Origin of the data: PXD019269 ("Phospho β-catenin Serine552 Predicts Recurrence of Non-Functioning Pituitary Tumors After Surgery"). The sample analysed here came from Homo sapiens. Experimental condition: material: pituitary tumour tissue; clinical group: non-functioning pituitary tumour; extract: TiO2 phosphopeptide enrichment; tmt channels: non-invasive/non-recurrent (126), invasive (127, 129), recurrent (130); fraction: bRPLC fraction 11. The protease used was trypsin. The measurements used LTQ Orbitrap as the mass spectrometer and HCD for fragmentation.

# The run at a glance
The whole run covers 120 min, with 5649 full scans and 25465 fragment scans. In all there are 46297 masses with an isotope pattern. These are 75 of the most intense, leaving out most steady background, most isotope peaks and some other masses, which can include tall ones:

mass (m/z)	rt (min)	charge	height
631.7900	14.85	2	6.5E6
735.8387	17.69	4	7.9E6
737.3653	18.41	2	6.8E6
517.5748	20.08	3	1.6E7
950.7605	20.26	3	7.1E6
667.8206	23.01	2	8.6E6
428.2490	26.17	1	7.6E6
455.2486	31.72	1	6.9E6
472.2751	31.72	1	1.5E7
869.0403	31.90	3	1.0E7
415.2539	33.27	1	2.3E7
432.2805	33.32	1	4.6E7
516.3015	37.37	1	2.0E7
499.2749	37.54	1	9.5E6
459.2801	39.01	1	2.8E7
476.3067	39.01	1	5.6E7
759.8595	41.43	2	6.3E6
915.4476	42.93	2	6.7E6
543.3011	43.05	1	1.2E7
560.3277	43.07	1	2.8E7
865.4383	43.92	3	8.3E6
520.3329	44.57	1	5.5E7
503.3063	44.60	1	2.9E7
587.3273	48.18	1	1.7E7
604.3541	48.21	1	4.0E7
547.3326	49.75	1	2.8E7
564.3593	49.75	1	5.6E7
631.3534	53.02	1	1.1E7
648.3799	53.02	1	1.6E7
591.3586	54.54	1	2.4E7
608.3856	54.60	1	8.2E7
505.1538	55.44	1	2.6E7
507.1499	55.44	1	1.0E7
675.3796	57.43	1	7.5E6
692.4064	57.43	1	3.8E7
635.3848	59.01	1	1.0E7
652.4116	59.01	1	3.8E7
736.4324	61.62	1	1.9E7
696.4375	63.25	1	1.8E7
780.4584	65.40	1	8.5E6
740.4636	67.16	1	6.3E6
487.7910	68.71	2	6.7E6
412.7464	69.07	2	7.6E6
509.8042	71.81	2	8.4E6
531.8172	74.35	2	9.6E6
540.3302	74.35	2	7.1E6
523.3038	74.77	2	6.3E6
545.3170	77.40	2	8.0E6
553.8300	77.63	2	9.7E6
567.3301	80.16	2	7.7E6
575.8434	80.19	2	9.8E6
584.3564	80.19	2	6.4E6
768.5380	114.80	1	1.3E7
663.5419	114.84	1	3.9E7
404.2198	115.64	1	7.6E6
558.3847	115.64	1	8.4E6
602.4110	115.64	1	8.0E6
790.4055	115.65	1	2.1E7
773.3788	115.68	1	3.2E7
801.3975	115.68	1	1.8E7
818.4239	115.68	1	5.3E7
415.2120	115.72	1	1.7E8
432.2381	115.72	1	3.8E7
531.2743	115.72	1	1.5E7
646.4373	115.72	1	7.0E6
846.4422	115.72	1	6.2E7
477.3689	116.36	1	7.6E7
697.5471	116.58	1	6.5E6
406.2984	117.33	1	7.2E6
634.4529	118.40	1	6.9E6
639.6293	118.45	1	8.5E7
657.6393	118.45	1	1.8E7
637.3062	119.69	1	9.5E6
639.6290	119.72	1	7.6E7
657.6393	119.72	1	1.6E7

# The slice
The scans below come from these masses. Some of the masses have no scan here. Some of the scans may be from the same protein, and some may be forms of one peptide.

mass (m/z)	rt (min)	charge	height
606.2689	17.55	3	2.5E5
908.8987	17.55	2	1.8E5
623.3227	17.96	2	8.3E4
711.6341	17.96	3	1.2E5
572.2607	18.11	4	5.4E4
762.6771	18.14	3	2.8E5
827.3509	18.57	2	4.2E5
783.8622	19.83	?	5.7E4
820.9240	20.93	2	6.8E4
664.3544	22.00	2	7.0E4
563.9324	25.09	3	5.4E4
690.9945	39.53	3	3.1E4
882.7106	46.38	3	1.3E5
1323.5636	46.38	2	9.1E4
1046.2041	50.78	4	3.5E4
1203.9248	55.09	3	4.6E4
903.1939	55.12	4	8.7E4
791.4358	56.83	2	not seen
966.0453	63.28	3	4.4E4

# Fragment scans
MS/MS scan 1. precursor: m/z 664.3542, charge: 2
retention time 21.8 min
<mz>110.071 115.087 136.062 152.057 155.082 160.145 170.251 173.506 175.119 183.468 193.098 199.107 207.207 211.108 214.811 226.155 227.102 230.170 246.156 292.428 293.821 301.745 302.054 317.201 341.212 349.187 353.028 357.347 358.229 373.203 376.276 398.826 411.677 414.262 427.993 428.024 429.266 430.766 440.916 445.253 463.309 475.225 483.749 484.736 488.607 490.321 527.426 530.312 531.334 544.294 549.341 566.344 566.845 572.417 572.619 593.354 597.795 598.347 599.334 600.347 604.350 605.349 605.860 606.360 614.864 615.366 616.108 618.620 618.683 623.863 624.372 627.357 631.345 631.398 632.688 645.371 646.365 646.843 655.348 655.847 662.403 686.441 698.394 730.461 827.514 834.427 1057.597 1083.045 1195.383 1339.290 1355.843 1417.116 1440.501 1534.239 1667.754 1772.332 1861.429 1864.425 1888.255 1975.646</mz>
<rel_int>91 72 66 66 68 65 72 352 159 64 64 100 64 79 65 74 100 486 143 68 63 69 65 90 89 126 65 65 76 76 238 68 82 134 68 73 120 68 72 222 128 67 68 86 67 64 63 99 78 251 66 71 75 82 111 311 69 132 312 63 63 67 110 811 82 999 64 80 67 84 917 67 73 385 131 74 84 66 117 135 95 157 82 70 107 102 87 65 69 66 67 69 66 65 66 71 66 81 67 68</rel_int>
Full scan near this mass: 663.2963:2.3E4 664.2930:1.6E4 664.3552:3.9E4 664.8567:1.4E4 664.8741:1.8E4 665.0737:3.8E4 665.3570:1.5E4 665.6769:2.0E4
Ions assigned: y1 376.276; y2 463.309; y4 631.398; b1 358.229; b2 429.266; b3 530.312; b4-H3PO4 599.334; precursor-H3PO4²⁺ 615.366; precursor-H2O²⁺ 655.348; precursor-NH3²⁺ 655.847; cleaved tag 230.170
First choice: [TMT6plex]-QATS[Phospho]PASK[TMT6plex]
Probability correct: 0.98
Other possibilities: -
From: Nucleolar transcription factor 1 (UBTF, P17480)

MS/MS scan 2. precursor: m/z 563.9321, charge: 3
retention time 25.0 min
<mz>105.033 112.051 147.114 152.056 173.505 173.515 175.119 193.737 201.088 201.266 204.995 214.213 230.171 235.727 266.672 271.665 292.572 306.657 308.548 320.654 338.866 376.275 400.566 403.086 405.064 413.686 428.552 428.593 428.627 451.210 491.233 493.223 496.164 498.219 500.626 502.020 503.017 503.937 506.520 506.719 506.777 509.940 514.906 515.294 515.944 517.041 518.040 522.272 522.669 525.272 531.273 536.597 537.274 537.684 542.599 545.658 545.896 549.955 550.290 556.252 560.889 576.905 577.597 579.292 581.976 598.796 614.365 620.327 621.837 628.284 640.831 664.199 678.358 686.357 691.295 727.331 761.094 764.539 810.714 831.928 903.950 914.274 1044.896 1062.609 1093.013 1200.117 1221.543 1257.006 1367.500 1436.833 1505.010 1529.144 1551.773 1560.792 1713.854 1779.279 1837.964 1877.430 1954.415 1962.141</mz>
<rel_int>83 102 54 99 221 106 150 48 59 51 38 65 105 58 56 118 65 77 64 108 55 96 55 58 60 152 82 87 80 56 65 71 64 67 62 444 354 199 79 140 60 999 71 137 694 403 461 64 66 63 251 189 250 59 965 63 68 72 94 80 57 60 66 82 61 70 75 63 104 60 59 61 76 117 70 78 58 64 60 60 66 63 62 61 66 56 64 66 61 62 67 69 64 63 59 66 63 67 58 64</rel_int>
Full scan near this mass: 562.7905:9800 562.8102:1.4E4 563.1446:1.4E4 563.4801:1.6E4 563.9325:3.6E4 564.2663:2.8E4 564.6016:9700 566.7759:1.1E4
Ions assigned: y1 175.119; y5 579.292; y6 678.358; b3²⁺ 320.654; b5²⁺ 413.686; b7²⁺ 506.719; b8²⁺ 556.252; b10²⁺ 628.284; y5-CH4SO 515.294; y6-CH4SO 614.365; b3-H3PO4²⁺ 271.665; precursor-H3PO4³⁺ 531.273; precursor-CH4SO³⁺ 542.599; cleaved tag 230.171
First choice: [TMT6plex]-SRS[Phospho]GEGEVSGLM[Oxidation]R
Probability correct: 0.50
Other possibilities: [TMT6plex]-S[Phospho]RSGEGEVSGLM[Oxidation]R [0.40]
Same sequence; the site is what is uncertain.
From: Transcription intermediary factor 1-beta (TRIM28, Q13263)

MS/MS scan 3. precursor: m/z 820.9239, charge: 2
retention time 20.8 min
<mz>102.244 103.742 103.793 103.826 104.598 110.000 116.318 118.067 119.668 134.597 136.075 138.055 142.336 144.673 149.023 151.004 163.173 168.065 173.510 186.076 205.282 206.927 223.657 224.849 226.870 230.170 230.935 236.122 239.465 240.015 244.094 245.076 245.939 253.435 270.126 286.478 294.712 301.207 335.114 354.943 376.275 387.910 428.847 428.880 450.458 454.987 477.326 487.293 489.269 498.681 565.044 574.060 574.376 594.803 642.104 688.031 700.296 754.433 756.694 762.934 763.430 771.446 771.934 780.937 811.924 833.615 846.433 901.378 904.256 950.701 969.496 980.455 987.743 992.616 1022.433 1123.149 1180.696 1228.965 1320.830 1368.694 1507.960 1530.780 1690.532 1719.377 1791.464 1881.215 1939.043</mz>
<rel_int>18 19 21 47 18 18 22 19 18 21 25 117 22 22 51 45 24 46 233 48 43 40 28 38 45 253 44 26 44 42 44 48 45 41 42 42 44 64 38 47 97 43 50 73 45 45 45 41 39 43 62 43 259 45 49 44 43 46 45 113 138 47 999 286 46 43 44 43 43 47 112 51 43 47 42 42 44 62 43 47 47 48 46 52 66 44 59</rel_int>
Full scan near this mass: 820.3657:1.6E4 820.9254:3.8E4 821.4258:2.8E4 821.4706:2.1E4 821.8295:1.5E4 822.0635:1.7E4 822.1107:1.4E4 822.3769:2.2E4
Ions assigned: y1 376.275; y2 477.326; y3 574.376; b1 301.207; y5-H3PO4 771.446; b8-H3PO4 969.496; precursor-H3PO4²⁺ 771.934; precursor-H2O²⁺ 811.924; cleaved tag 230.170
First choice: [TMT6plex]-AQGGQTQS[Phospho]PTK[TMT6plex]
Probability correct: 0.85
Other possibilities: [TMT6plex]-AQGGQT[Phospho]QSPTK[TMT6plex] [0.15]
Same sequence; the site is what is uncertain.
From: Adenylyl cyclase-associated protein 2 (CAP2, P40123)

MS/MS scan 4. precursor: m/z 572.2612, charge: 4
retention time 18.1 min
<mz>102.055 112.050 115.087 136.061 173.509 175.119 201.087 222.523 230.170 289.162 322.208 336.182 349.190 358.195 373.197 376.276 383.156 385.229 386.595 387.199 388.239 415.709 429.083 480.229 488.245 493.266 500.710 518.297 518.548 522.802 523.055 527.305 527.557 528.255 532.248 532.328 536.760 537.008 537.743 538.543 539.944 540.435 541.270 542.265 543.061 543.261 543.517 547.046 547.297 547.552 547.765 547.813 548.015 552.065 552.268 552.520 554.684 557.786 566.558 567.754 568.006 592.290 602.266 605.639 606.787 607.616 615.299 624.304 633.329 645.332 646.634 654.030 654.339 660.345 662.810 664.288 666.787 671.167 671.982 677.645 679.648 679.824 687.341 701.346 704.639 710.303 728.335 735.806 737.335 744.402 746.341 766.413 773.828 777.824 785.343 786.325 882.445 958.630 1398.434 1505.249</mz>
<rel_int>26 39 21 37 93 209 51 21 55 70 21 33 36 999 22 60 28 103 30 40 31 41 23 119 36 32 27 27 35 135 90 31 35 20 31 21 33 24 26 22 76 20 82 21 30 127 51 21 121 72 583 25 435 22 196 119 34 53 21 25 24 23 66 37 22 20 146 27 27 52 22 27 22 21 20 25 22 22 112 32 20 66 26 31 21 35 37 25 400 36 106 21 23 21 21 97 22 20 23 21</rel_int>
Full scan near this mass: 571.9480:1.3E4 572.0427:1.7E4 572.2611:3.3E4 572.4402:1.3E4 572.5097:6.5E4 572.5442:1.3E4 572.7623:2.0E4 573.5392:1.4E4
Ions assigned: y1 175.119; y3 387.199; y4 488.245; y6²⁺ 358.195; y7²⁺ 415.709; y8²⁺ 480.229; y9²⁺ 537.743; y10²⁺ 602.266; y11²⁺ 666.787; y12²⁺ 710.303; b2 388.239; b4²⁺ 322.208; b10²⁺ 664.288; b12²⁺ 786.325; b17³⁺ 704.639; y6-H2O²⁺ 349.190; b6-H3PO4²⁺ 385.229; b8-H3PO4²⁺ 493.266; b9-H3PO4²⁺ 557.786; b10-H3PO4²⁺ 615.299; b11-H3PO4²⁺ 679.824; b12-H3PO4²⁺ 737.335; precursor-H3PO4⁴⁺ 547.765; precursor-H2O⁴⁺ 567.754; precursor-NH3⁴⁺ 568.006; imm(E) 102.055; cleaved tag 230.170; precursor-H3PO4⁴⁺+i 548.015
First choice: [TMT6plex]-ASVRGS[Phospho]SEEDEDARTPDR
Probability correct: 0.95
Other possibilities: -
From: LEM domain-containing protein 2 (LEMD2, Q8NC56)

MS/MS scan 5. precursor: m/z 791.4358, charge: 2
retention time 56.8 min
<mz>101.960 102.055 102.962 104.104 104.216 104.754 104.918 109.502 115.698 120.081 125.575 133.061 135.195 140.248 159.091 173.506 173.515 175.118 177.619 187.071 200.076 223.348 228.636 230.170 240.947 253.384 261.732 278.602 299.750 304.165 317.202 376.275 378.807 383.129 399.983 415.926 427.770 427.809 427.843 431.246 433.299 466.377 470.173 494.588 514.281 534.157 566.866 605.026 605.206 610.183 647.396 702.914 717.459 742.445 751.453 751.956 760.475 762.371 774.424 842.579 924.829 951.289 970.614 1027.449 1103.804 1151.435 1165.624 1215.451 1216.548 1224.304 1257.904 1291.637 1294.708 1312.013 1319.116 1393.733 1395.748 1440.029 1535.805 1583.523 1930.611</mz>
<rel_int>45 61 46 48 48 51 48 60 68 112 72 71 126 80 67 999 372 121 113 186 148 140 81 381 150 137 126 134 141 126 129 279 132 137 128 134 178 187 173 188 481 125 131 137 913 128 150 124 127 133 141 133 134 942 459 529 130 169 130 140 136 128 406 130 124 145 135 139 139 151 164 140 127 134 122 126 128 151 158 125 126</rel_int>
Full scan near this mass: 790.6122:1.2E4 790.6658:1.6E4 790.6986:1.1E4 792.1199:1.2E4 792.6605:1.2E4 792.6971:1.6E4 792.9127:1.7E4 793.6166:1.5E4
Ions assigned: y1 376.275; y2 433.299; y4 647.396; y5 760.475; y7 970.614; b1 317.202; b2 431.246; b3-H3PO4 514.281; precursor-H3PO4²⁺ 742.445; cleaved tag 230.170
First choice: [TMT6plex]-SNT[Phospho]PILVDGK[TMT6plex]
Probability correct: 0.99
Other possibilities: -
From: Glucose-6-phosphate isomerase (GPI, P06744)

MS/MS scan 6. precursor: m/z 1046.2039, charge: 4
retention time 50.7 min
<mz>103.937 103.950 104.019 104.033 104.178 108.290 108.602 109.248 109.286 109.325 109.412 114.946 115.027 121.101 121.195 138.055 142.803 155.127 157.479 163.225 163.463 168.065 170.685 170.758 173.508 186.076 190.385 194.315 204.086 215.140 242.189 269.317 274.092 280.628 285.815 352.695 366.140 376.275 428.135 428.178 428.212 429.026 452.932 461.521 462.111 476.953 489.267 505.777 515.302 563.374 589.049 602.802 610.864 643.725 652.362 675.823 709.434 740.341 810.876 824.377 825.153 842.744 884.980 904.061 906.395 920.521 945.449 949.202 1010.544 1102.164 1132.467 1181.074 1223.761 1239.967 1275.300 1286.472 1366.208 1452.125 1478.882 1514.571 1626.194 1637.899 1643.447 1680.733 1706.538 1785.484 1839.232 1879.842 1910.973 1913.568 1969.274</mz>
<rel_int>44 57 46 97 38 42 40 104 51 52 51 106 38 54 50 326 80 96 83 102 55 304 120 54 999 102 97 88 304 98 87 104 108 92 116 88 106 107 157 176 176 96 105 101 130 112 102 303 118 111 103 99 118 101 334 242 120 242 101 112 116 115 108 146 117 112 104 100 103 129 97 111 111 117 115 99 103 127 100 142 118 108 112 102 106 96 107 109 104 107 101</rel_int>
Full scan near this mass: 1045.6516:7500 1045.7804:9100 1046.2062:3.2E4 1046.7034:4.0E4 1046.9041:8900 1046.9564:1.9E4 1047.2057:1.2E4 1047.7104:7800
Ions assigned: y7 1010.544; y7²⁺ 505.777; b3 515.302; b4 652.362; b7²⁺ 489.267; b10²⁺ 675.823; b11²⁺ 740.341; y14-H2O²⁺ 906.395
First choice: [TMT6plex]-DLGHPVEEEDELESGDQEDEDDESEDPGK[TMT6plex]DLDH
Probability correct: 0.60
Other possibilities: -
From: General vesicular transport factor p115 (USO1, O60763), if the peptide is right

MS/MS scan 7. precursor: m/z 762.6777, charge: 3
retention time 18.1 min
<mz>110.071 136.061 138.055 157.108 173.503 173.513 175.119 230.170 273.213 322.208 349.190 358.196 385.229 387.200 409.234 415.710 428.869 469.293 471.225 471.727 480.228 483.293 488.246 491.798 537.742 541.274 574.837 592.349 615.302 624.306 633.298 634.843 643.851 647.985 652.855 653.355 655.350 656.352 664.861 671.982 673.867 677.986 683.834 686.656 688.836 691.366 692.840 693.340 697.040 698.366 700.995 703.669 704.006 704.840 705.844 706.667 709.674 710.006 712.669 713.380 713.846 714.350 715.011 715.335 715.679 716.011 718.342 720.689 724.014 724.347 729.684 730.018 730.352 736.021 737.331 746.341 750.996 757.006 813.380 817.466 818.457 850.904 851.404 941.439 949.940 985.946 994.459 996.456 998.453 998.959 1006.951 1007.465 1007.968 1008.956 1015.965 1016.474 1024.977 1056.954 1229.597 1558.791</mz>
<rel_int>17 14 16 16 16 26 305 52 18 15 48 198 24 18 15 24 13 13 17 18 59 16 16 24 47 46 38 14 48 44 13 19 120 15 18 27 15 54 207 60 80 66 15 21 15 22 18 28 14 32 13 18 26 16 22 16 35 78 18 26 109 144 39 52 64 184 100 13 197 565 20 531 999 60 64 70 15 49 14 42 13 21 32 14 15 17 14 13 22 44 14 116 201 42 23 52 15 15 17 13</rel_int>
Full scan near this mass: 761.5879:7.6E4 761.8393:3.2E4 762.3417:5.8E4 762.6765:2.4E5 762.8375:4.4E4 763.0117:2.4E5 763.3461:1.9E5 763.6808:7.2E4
Same neutral mass as scan 4, at another charge and at about the same time. Shared peaks include scan 4's b4²⁺, y1, y3, y4, y6²⁺, y7²⁺, y8²⁺ and y9²⁺.
Ions assigned: y1 175.119; y3 387.200; y4 488.246; y6²⁺ 358.196; y7²⁺ 415.710; y8²⁺ 480.228; y9²⁺ 537.742; b4²⁺ 322.208; y1-H2O 157.108; y4-NH3 471.225; y6-NH3 698.366; y6-H2O²⁺ 349.190; y7-NH3 813.380; y8-H2O 941.439; b3-H2O 469.293; b6-H3PO4²⁺ 385.229; b10-H3PO4 1229.597; b10-H3PO4²⁺ 615.302; b12-H3PO4²⁺ 737.331; b14-H3PO4²⁺ 850.904; b17-H3PO4²⁺ 1007.465; a1 273.213; precursor-H3PO4³⁺ 730.018; precursor-NH3³⁺ 757.006; cleaved tag 230.170; precursor-H3PO4³⁺+i 730.352; b14-H3PO4²⁺+i 851.404; b17-H3PO4²⁺+i 1007.968
First choice: [TMT6plex]-ASVRGS[Phospho]SEEDEDARTPDR
Probability correct: 0.65
Other possibilities: [TMT6plex]-AS[Phospho]VRGSSEEDEDARTPDR [0.20]; [TMT6plex]-ASVRGSS[Phospho]EEDEDARTPDR [0.10]
Same sequence; the site is what is uncertain.
From: LEM domain-containing protein 2 (LEMD2, Q8NC56)

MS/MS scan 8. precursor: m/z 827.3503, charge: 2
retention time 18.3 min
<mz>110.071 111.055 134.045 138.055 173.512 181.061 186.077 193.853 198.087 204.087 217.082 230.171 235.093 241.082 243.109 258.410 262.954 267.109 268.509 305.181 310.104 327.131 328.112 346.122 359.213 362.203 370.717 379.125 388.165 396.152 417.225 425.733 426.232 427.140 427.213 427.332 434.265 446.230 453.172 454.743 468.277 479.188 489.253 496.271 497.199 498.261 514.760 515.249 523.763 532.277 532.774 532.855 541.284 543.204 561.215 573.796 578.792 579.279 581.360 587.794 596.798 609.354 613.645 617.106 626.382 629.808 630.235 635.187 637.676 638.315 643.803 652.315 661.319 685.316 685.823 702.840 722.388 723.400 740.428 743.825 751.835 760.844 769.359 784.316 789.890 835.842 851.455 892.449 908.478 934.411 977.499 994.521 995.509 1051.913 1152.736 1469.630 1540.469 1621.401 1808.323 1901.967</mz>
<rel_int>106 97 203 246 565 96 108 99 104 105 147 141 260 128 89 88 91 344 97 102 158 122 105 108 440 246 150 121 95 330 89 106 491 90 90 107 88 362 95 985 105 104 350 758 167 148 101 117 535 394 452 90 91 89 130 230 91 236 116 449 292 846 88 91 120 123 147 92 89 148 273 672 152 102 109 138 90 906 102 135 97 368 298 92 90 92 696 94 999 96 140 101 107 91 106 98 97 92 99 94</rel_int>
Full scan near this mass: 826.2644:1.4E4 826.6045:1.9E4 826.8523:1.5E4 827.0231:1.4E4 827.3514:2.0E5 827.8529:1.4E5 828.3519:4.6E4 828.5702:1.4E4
Ions assigned: y1 134.045; y2 235.093; b1 359.213; b2 496.271; b3 609.354; b4 723.400; b5 851.455; b6 908.478; b6²⁺ 454.743; b7 995.509; b7²⁺ 498.261; y2-H2O 217.082; y3-H2O 346.122; y5-H3PO4 561.215; b6-NH3²⁺ 446.230; b7-H2O 977.499; b7-H2O²⁺ 489.253; b8-H3PO4²⁺ 532.774; b9-H3PO4²⁺ 596.798; b10-H3PO4²⁺ 661.319; a2 468.277; a3 581.360; internal NQ 243.109; imm(H) 110.071; cleaved tag 230.171
First choice: [TMT6plex]-EHLNQGSS[Phospho]QETD
Probability correct: 0.98
Other possibilities: -
From: Secretogranin-2 (SCG2, P13521)

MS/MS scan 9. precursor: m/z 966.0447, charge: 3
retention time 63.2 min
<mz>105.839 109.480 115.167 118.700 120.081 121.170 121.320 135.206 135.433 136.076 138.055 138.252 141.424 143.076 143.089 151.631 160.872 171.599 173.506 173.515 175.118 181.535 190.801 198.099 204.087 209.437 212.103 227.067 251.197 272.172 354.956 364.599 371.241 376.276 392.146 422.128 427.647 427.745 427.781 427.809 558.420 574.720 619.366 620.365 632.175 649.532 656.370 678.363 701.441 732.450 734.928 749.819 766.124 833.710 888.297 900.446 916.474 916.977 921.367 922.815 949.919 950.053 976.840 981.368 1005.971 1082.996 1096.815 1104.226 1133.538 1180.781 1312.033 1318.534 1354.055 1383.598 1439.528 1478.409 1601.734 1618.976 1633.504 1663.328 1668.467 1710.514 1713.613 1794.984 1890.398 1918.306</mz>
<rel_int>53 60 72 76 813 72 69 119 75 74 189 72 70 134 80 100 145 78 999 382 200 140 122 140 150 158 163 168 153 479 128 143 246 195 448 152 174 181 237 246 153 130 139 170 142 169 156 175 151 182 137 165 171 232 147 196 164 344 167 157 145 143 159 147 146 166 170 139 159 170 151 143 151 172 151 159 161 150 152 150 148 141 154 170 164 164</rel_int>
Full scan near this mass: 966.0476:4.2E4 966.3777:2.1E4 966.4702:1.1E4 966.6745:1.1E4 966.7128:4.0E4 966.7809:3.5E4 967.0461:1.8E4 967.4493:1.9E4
Ions assigned: y1 175.118; y2 272.172; y3 371.241; y6 656.370; y8 900.446; b3 392.146; b2-H2O 227.067; imm(F) 120.081; imm(Y) 136.076
First choice: [Acetyl]-SDFVESEAEESEEEY[Phospho]NDEGEVVPR
Probability correct: 0.45
Other possibilities: [Acetyl]-SDFVES[Phospho]EAEESEEEYNDEGEVVPR [0.25]; [Acetyl]-SDFVESEAEES[Phospho]EEEYNDEGEVVPR [0.15]
Same sequence; the site is what is uncertain.
From: Transcription elongation factor SPT6 (SUPT6H, Q7KZ85)

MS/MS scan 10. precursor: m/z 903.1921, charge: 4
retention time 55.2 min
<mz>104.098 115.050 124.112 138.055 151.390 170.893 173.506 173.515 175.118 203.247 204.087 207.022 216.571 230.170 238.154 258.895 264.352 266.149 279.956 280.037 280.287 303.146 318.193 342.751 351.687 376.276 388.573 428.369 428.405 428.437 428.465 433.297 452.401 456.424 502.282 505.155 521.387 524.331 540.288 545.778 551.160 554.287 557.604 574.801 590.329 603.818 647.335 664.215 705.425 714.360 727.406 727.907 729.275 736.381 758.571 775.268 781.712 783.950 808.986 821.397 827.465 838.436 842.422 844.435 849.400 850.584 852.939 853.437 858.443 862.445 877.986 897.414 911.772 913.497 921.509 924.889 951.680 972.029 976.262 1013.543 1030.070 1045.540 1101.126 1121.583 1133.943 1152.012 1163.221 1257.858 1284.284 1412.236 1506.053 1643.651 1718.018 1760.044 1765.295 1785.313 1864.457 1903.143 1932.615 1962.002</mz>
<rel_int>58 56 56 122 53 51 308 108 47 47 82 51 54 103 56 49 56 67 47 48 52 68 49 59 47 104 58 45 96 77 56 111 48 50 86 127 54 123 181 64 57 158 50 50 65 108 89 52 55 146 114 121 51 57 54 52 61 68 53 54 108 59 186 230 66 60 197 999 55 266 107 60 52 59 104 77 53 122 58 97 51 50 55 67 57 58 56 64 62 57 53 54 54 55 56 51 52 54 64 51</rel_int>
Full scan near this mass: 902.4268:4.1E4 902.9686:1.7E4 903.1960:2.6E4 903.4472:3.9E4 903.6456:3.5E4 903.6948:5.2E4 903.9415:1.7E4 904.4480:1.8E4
Ions assigned: y1 376.276; y2 433.297; y5²⁺ 524.331; y8²⁺ 727.406; y9²⁺ 783.950; y10²⁺ 827.465; y11²⁺ 877.986; y12²⁺ 921.509; y13²⁺ 972.029; y14²⁺ 1045.540; b3 502.282; b5 714.360; b6 842.422; y14-CH4SO²⁺ 1013.543; cleaved tag 230.170; y8²⁺+i 727.907
First choice: [TMT6plex]-QGSPDQVS[Phospho]PVSEM[Oxidation]TSTSLYQDK[TMT6plex]QEGK[TMT6plex]
Probability correct: 0.98
Other possibilities: -
From: Microtubule-associated protein 1B (MAP1B, P46821)

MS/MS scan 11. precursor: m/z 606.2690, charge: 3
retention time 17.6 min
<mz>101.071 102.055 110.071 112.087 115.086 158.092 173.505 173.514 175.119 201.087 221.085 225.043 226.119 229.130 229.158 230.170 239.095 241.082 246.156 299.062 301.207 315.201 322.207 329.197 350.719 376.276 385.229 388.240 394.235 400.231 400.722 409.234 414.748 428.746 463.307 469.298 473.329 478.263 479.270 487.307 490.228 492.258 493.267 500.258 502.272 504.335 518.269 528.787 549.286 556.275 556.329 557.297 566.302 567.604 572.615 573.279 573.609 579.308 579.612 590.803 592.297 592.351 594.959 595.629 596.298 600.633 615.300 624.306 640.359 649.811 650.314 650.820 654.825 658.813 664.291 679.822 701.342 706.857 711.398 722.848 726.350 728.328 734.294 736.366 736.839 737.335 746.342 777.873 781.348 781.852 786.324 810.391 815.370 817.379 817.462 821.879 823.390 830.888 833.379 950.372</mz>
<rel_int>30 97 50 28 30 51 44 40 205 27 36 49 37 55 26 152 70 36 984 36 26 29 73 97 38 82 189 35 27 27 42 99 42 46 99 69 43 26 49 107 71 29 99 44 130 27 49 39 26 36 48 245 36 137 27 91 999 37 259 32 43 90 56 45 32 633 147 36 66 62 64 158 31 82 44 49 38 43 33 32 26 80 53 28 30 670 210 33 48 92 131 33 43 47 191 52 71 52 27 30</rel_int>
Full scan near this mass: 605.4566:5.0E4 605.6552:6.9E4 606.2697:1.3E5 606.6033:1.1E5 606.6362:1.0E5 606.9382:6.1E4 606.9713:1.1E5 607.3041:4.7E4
Relative to scan 4, this peptide measures about 469.23 Da lighter. Shared peaks include scan 4's b2, b4²⁺, b10²⁺, b12²⁺ and y1.
Ions assigned: y1 175.119; y2 246.156; y4 490.228; y6 734.294; y8 950.372; b1 301.207; b2 388.240; b3 487.307; b4²⁺ 322.207; b5²⁺ 350.719; b10²⁺ 664.291; b12²⁺ 786.324; y1-NH3 158.092; y2-NH3 229.130; b3-H2O 469.298; b6-H3PO4²⁺ 385.229; b7-H3PO4²⁺ 428.746; b8-H3PO4²⁺ 493.267; b10-H3PO4²⁺ 615.300; b11-H3PO4²⁺ 679.822; b12-H3PO4²⁺ 737.335; precursor-H3PO4³⁺ 573.609; internal SVRG 400.231; imm(E) 102.055; imm(R-NH3) 112.087; cleaved tag 230.170
First choice: [TMT6plex]-ASVRGS[Phospho]SEEDEDAR
Probability correct: 0.95
Other possibilities: [TMT6plex]-ASVRGSS[Phospho]EEDEDAR [0.05]
Same sequence; the site is what is uncertain.
From: LEM domain-containing protein 2 (LEMD2, Q8NC56)

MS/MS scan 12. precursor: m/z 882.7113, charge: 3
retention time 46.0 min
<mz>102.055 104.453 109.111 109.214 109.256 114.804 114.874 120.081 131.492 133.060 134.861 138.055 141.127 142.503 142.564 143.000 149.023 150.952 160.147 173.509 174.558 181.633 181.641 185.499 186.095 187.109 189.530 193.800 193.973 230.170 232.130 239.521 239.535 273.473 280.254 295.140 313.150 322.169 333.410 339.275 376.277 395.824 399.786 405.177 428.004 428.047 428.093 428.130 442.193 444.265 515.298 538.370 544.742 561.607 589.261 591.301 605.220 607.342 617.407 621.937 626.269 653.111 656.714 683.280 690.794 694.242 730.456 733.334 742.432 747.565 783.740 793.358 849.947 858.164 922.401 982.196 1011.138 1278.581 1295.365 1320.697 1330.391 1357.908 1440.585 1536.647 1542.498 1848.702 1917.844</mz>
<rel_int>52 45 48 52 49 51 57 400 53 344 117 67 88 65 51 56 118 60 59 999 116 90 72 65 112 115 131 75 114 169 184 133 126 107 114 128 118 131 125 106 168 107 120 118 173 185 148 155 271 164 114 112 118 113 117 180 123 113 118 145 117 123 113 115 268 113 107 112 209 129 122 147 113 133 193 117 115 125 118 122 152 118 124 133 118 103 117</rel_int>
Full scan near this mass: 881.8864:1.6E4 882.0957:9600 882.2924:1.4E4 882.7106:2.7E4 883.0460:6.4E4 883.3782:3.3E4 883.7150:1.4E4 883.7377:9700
Ions assigned: y1 133.060; y2 232.130; b2 444.265; b3 591.301; b5 793.358; b6 922.401; imm(E) 102.055; imm(F) 120.081; cleaved tag 230.170
First choice: [TMT6plex]-DVM[Oxidation]SDETNNEETESPSQEFVN
Probability correct: 0.90
Other possibilities: -
From: Microtubule-associated protein 1B (MAP1B, P46821)

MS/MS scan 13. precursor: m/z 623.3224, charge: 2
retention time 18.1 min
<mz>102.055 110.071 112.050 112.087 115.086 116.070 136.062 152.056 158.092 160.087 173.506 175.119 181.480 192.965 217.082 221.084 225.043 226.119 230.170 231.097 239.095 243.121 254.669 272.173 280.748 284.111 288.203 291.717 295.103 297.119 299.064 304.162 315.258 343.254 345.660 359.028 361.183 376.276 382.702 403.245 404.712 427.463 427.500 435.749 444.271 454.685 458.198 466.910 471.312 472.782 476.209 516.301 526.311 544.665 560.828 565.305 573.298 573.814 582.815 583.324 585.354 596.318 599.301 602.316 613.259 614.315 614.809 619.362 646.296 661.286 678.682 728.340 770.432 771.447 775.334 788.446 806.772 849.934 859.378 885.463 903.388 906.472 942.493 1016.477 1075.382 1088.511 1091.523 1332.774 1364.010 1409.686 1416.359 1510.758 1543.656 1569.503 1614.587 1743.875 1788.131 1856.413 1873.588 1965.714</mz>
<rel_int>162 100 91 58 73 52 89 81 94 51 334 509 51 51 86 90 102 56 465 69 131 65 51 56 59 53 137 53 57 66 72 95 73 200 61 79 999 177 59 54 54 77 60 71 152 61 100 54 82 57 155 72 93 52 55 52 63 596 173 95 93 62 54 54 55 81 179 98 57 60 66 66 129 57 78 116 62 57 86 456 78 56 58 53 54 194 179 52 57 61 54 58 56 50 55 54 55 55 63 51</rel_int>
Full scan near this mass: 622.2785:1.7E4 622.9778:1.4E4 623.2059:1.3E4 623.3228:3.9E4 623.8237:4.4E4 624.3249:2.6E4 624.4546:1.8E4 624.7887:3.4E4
Ions assigned: y1 175.119; y2 304.162; y3 361.183; y4 476.209; y6 661.286; y7 775.334; y8 903.388; b1 343.254; b2 471.312; b3 585.354; b5 770.432; b6 885.463; b7 942.493; y1-NH3 158.092; y4-H2O 458.198; a1 315.258; precursor-H2O²⁺ 614.315; precursor-NH3²⁺ 614.809; imm(E) 102.055; imm(R-NH3) 112.087; cleaved tag 230.170
First choice: [TMT6plex]-LQNGQN[Deamidated]GER
Probability correct: 0.99
Other possibilities: -
From: Secretogranin-2 (SCG2, P13521)

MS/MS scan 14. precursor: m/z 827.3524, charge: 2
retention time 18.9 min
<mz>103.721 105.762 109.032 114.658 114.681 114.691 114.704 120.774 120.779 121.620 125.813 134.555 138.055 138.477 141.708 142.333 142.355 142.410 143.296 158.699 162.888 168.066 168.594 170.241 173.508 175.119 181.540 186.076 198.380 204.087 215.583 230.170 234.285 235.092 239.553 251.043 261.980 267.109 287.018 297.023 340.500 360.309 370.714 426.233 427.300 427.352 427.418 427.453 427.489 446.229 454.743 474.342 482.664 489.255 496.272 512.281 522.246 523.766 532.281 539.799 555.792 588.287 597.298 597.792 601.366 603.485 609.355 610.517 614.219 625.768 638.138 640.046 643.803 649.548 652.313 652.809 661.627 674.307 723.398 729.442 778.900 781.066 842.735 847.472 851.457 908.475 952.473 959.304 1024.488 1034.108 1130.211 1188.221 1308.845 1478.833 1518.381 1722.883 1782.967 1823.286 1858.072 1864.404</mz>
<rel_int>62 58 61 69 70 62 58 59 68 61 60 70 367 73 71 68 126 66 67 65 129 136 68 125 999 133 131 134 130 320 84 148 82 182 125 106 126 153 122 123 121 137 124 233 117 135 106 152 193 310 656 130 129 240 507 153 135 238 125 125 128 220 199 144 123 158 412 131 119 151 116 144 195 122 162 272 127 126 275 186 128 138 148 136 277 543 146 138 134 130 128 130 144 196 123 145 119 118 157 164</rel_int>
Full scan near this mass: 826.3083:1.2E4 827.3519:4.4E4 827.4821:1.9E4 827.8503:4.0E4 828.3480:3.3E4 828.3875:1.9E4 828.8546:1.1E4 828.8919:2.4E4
The same precursor as scan 8. A modification may sit on another residue here, which would move the fragments between the two sites. Shared peaks include scan 8's b2, b3, b4, b5, b6, b6²⁺ and y2.
Ions assigned: y2 235.092; b2 496.272; b3 609.355; b4 723.398; b5 851.457; b6 908.475; b6²⁺ 454.743; b6-NH3²⁺ 446.229; b7-H3PO4²⁺ 489.255; cleaved tag 230.170
First choice: [TMT6plex]-EHLNQGS[Phospho]SQETD
Probability correct: 0.65
Other possibilities: [TMT6plex]-EHLNQGSS[Phospho]QETD [0.30]
Same sequence; the site is what is uncertain.
From: Secretogranin-2 (SCG2, P13521)

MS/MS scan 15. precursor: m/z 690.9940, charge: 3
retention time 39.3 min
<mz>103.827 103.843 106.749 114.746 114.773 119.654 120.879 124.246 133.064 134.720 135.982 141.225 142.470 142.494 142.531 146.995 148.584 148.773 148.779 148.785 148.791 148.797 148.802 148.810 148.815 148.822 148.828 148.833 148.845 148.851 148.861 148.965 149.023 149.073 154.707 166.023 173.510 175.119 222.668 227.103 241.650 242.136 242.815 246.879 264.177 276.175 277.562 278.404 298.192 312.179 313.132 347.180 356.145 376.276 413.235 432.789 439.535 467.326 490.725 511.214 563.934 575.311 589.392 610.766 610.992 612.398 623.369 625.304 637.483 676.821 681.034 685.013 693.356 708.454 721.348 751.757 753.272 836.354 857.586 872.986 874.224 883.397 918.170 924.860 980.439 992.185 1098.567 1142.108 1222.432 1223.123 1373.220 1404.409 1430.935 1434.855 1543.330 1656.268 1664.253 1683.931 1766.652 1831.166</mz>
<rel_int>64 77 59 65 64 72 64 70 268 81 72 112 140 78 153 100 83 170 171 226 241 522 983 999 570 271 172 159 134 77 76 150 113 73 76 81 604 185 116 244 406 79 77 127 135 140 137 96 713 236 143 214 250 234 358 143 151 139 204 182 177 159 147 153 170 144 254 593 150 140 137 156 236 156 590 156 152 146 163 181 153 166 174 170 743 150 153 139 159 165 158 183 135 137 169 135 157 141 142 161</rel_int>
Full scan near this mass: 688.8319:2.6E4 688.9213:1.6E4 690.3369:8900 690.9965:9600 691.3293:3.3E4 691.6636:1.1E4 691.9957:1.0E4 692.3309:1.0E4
Ions assigned: y1 175.119; y2 312.179; y5 625.304; y7 883.397; y8 980.439; y8²⁺ 490.725; b3 511.214; b5 721.348; y10-NH3²⁺ 610.766; b3-H3PO4 413.235; b5-H3PO4 623.369; a5 693.356
First choice: [TMT6plex]-GGS[Phospho]PIIQEPEEPSEHR
Probability correct: 0.90
Other possibilities: -
From: Ankyrin-2 (ANK2, Q01484)

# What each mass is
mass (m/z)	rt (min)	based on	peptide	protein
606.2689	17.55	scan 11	[TMT6plex]-ASVRGS[Phospho]SEEDEDAR (site uncertain)	LEMD2
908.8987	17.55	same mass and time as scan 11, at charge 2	[TMT6plex]-ASVRGS[Phospho]SEEDEDAR (site uncertain)	LEMD2
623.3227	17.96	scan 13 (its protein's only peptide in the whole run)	[TMT6plex]-LQNGQN[Deamidated]GER	SCG2 (rests on one peptide)
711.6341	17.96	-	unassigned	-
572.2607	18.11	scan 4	[TMT6plex]-ASVRGS[Phospho]SEEDEDARTPDR	LEMD2
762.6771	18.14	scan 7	[TMT6plex]-ASVRGS[Phospho]SEEDEDARTPDR (site uncertain)	LEMD2
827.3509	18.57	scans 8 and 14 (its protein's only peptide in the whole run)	[TMT6plex]-EHLNQGSS[Phospho]QETD	SCG2 (rests on one peptide)
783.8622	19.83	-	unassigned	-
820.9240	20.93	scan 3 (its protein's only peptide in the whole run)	[TMT6plex]-AQGGQTQS[Phospho]PTK[TMT6plex] (site uncertain)	CAP2 (rests on one peptide)
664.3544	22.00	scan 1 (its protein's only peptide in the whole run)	[TMT6plex]-QATS[Phospho]PASK[TMT6plex]	UBTF (rests on one peptide)
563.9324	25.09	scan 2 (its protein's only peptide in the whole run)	[TMT6plex]-SRS[Phospho]GEGEVSGLM[Oxidation]R (site uncertain)	TRIM28 (rests on one peptide)
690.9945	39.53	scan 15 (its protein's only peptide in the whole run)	[TMT6plex]-GGS[Phospho]PIIQEPEEPSEHR	ANK2 (rests on one peptide)
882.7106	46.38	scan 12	[TMT6plex]-DVM[Oxidation]SDETNNEETESPSQEFVN	MAP1B
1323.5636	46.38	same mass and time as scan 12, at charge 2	[TMT6plex]-DVM[Oxidation]SDETNNEETESPSQEFVN	MAP1B
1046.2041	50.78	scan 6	[TMT6plex]-DLGHPVEEEDELESGDQEDEDDESEDPGK[TMT6plex]DLDH (uncertain)	USO1, if the peptide is right
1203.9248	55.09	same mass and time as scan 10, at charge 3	[TMT6plex]-QGSPDQVS[Phospho]PVSEM[Oxidation]TSTSLYQDK[TMT6plex]QEGK[TMT6plex]	MAP1B
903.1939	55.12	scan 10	[TMT6plex]-QGSPDQVS[Phospho]PVSEM[Oxidation]TSTSLYQDK[TMT6plex]QEGK[TMT6plex]	MAP1B
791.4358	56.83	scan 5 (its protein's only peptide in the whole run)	[TMT6plex]-SNT[Phospho]PILVDGK[TMT6plex]	GPI (rests on one peptide)
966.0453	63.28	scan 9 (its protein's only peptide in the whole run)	[Acetyl]-SDFVESEAEESEEEY[Phospho]NDEGEVVPR (site uncertain)	SUPT6H (rests on one peptide)

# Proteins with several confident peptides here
- Scans 4, 7 and 11: 2 peptides of LEM domain-containing protein 2 (LEMD2, Q8NC56). These scans cover residues 133-150 of its 503 residues.
- Scans 8, 13 and 14: 2 peptides of Secretogranin-2 (SCG2, P13521). These scans cover residues 326-334 and 549-560 of its 617 residues.
- Scans 10 and 12: 2 peptides of Microtubule-associated protein 1B (MAP1B, P46821). These scans cover residues 1141-1161 and 1436-1461 of its 2468 residues.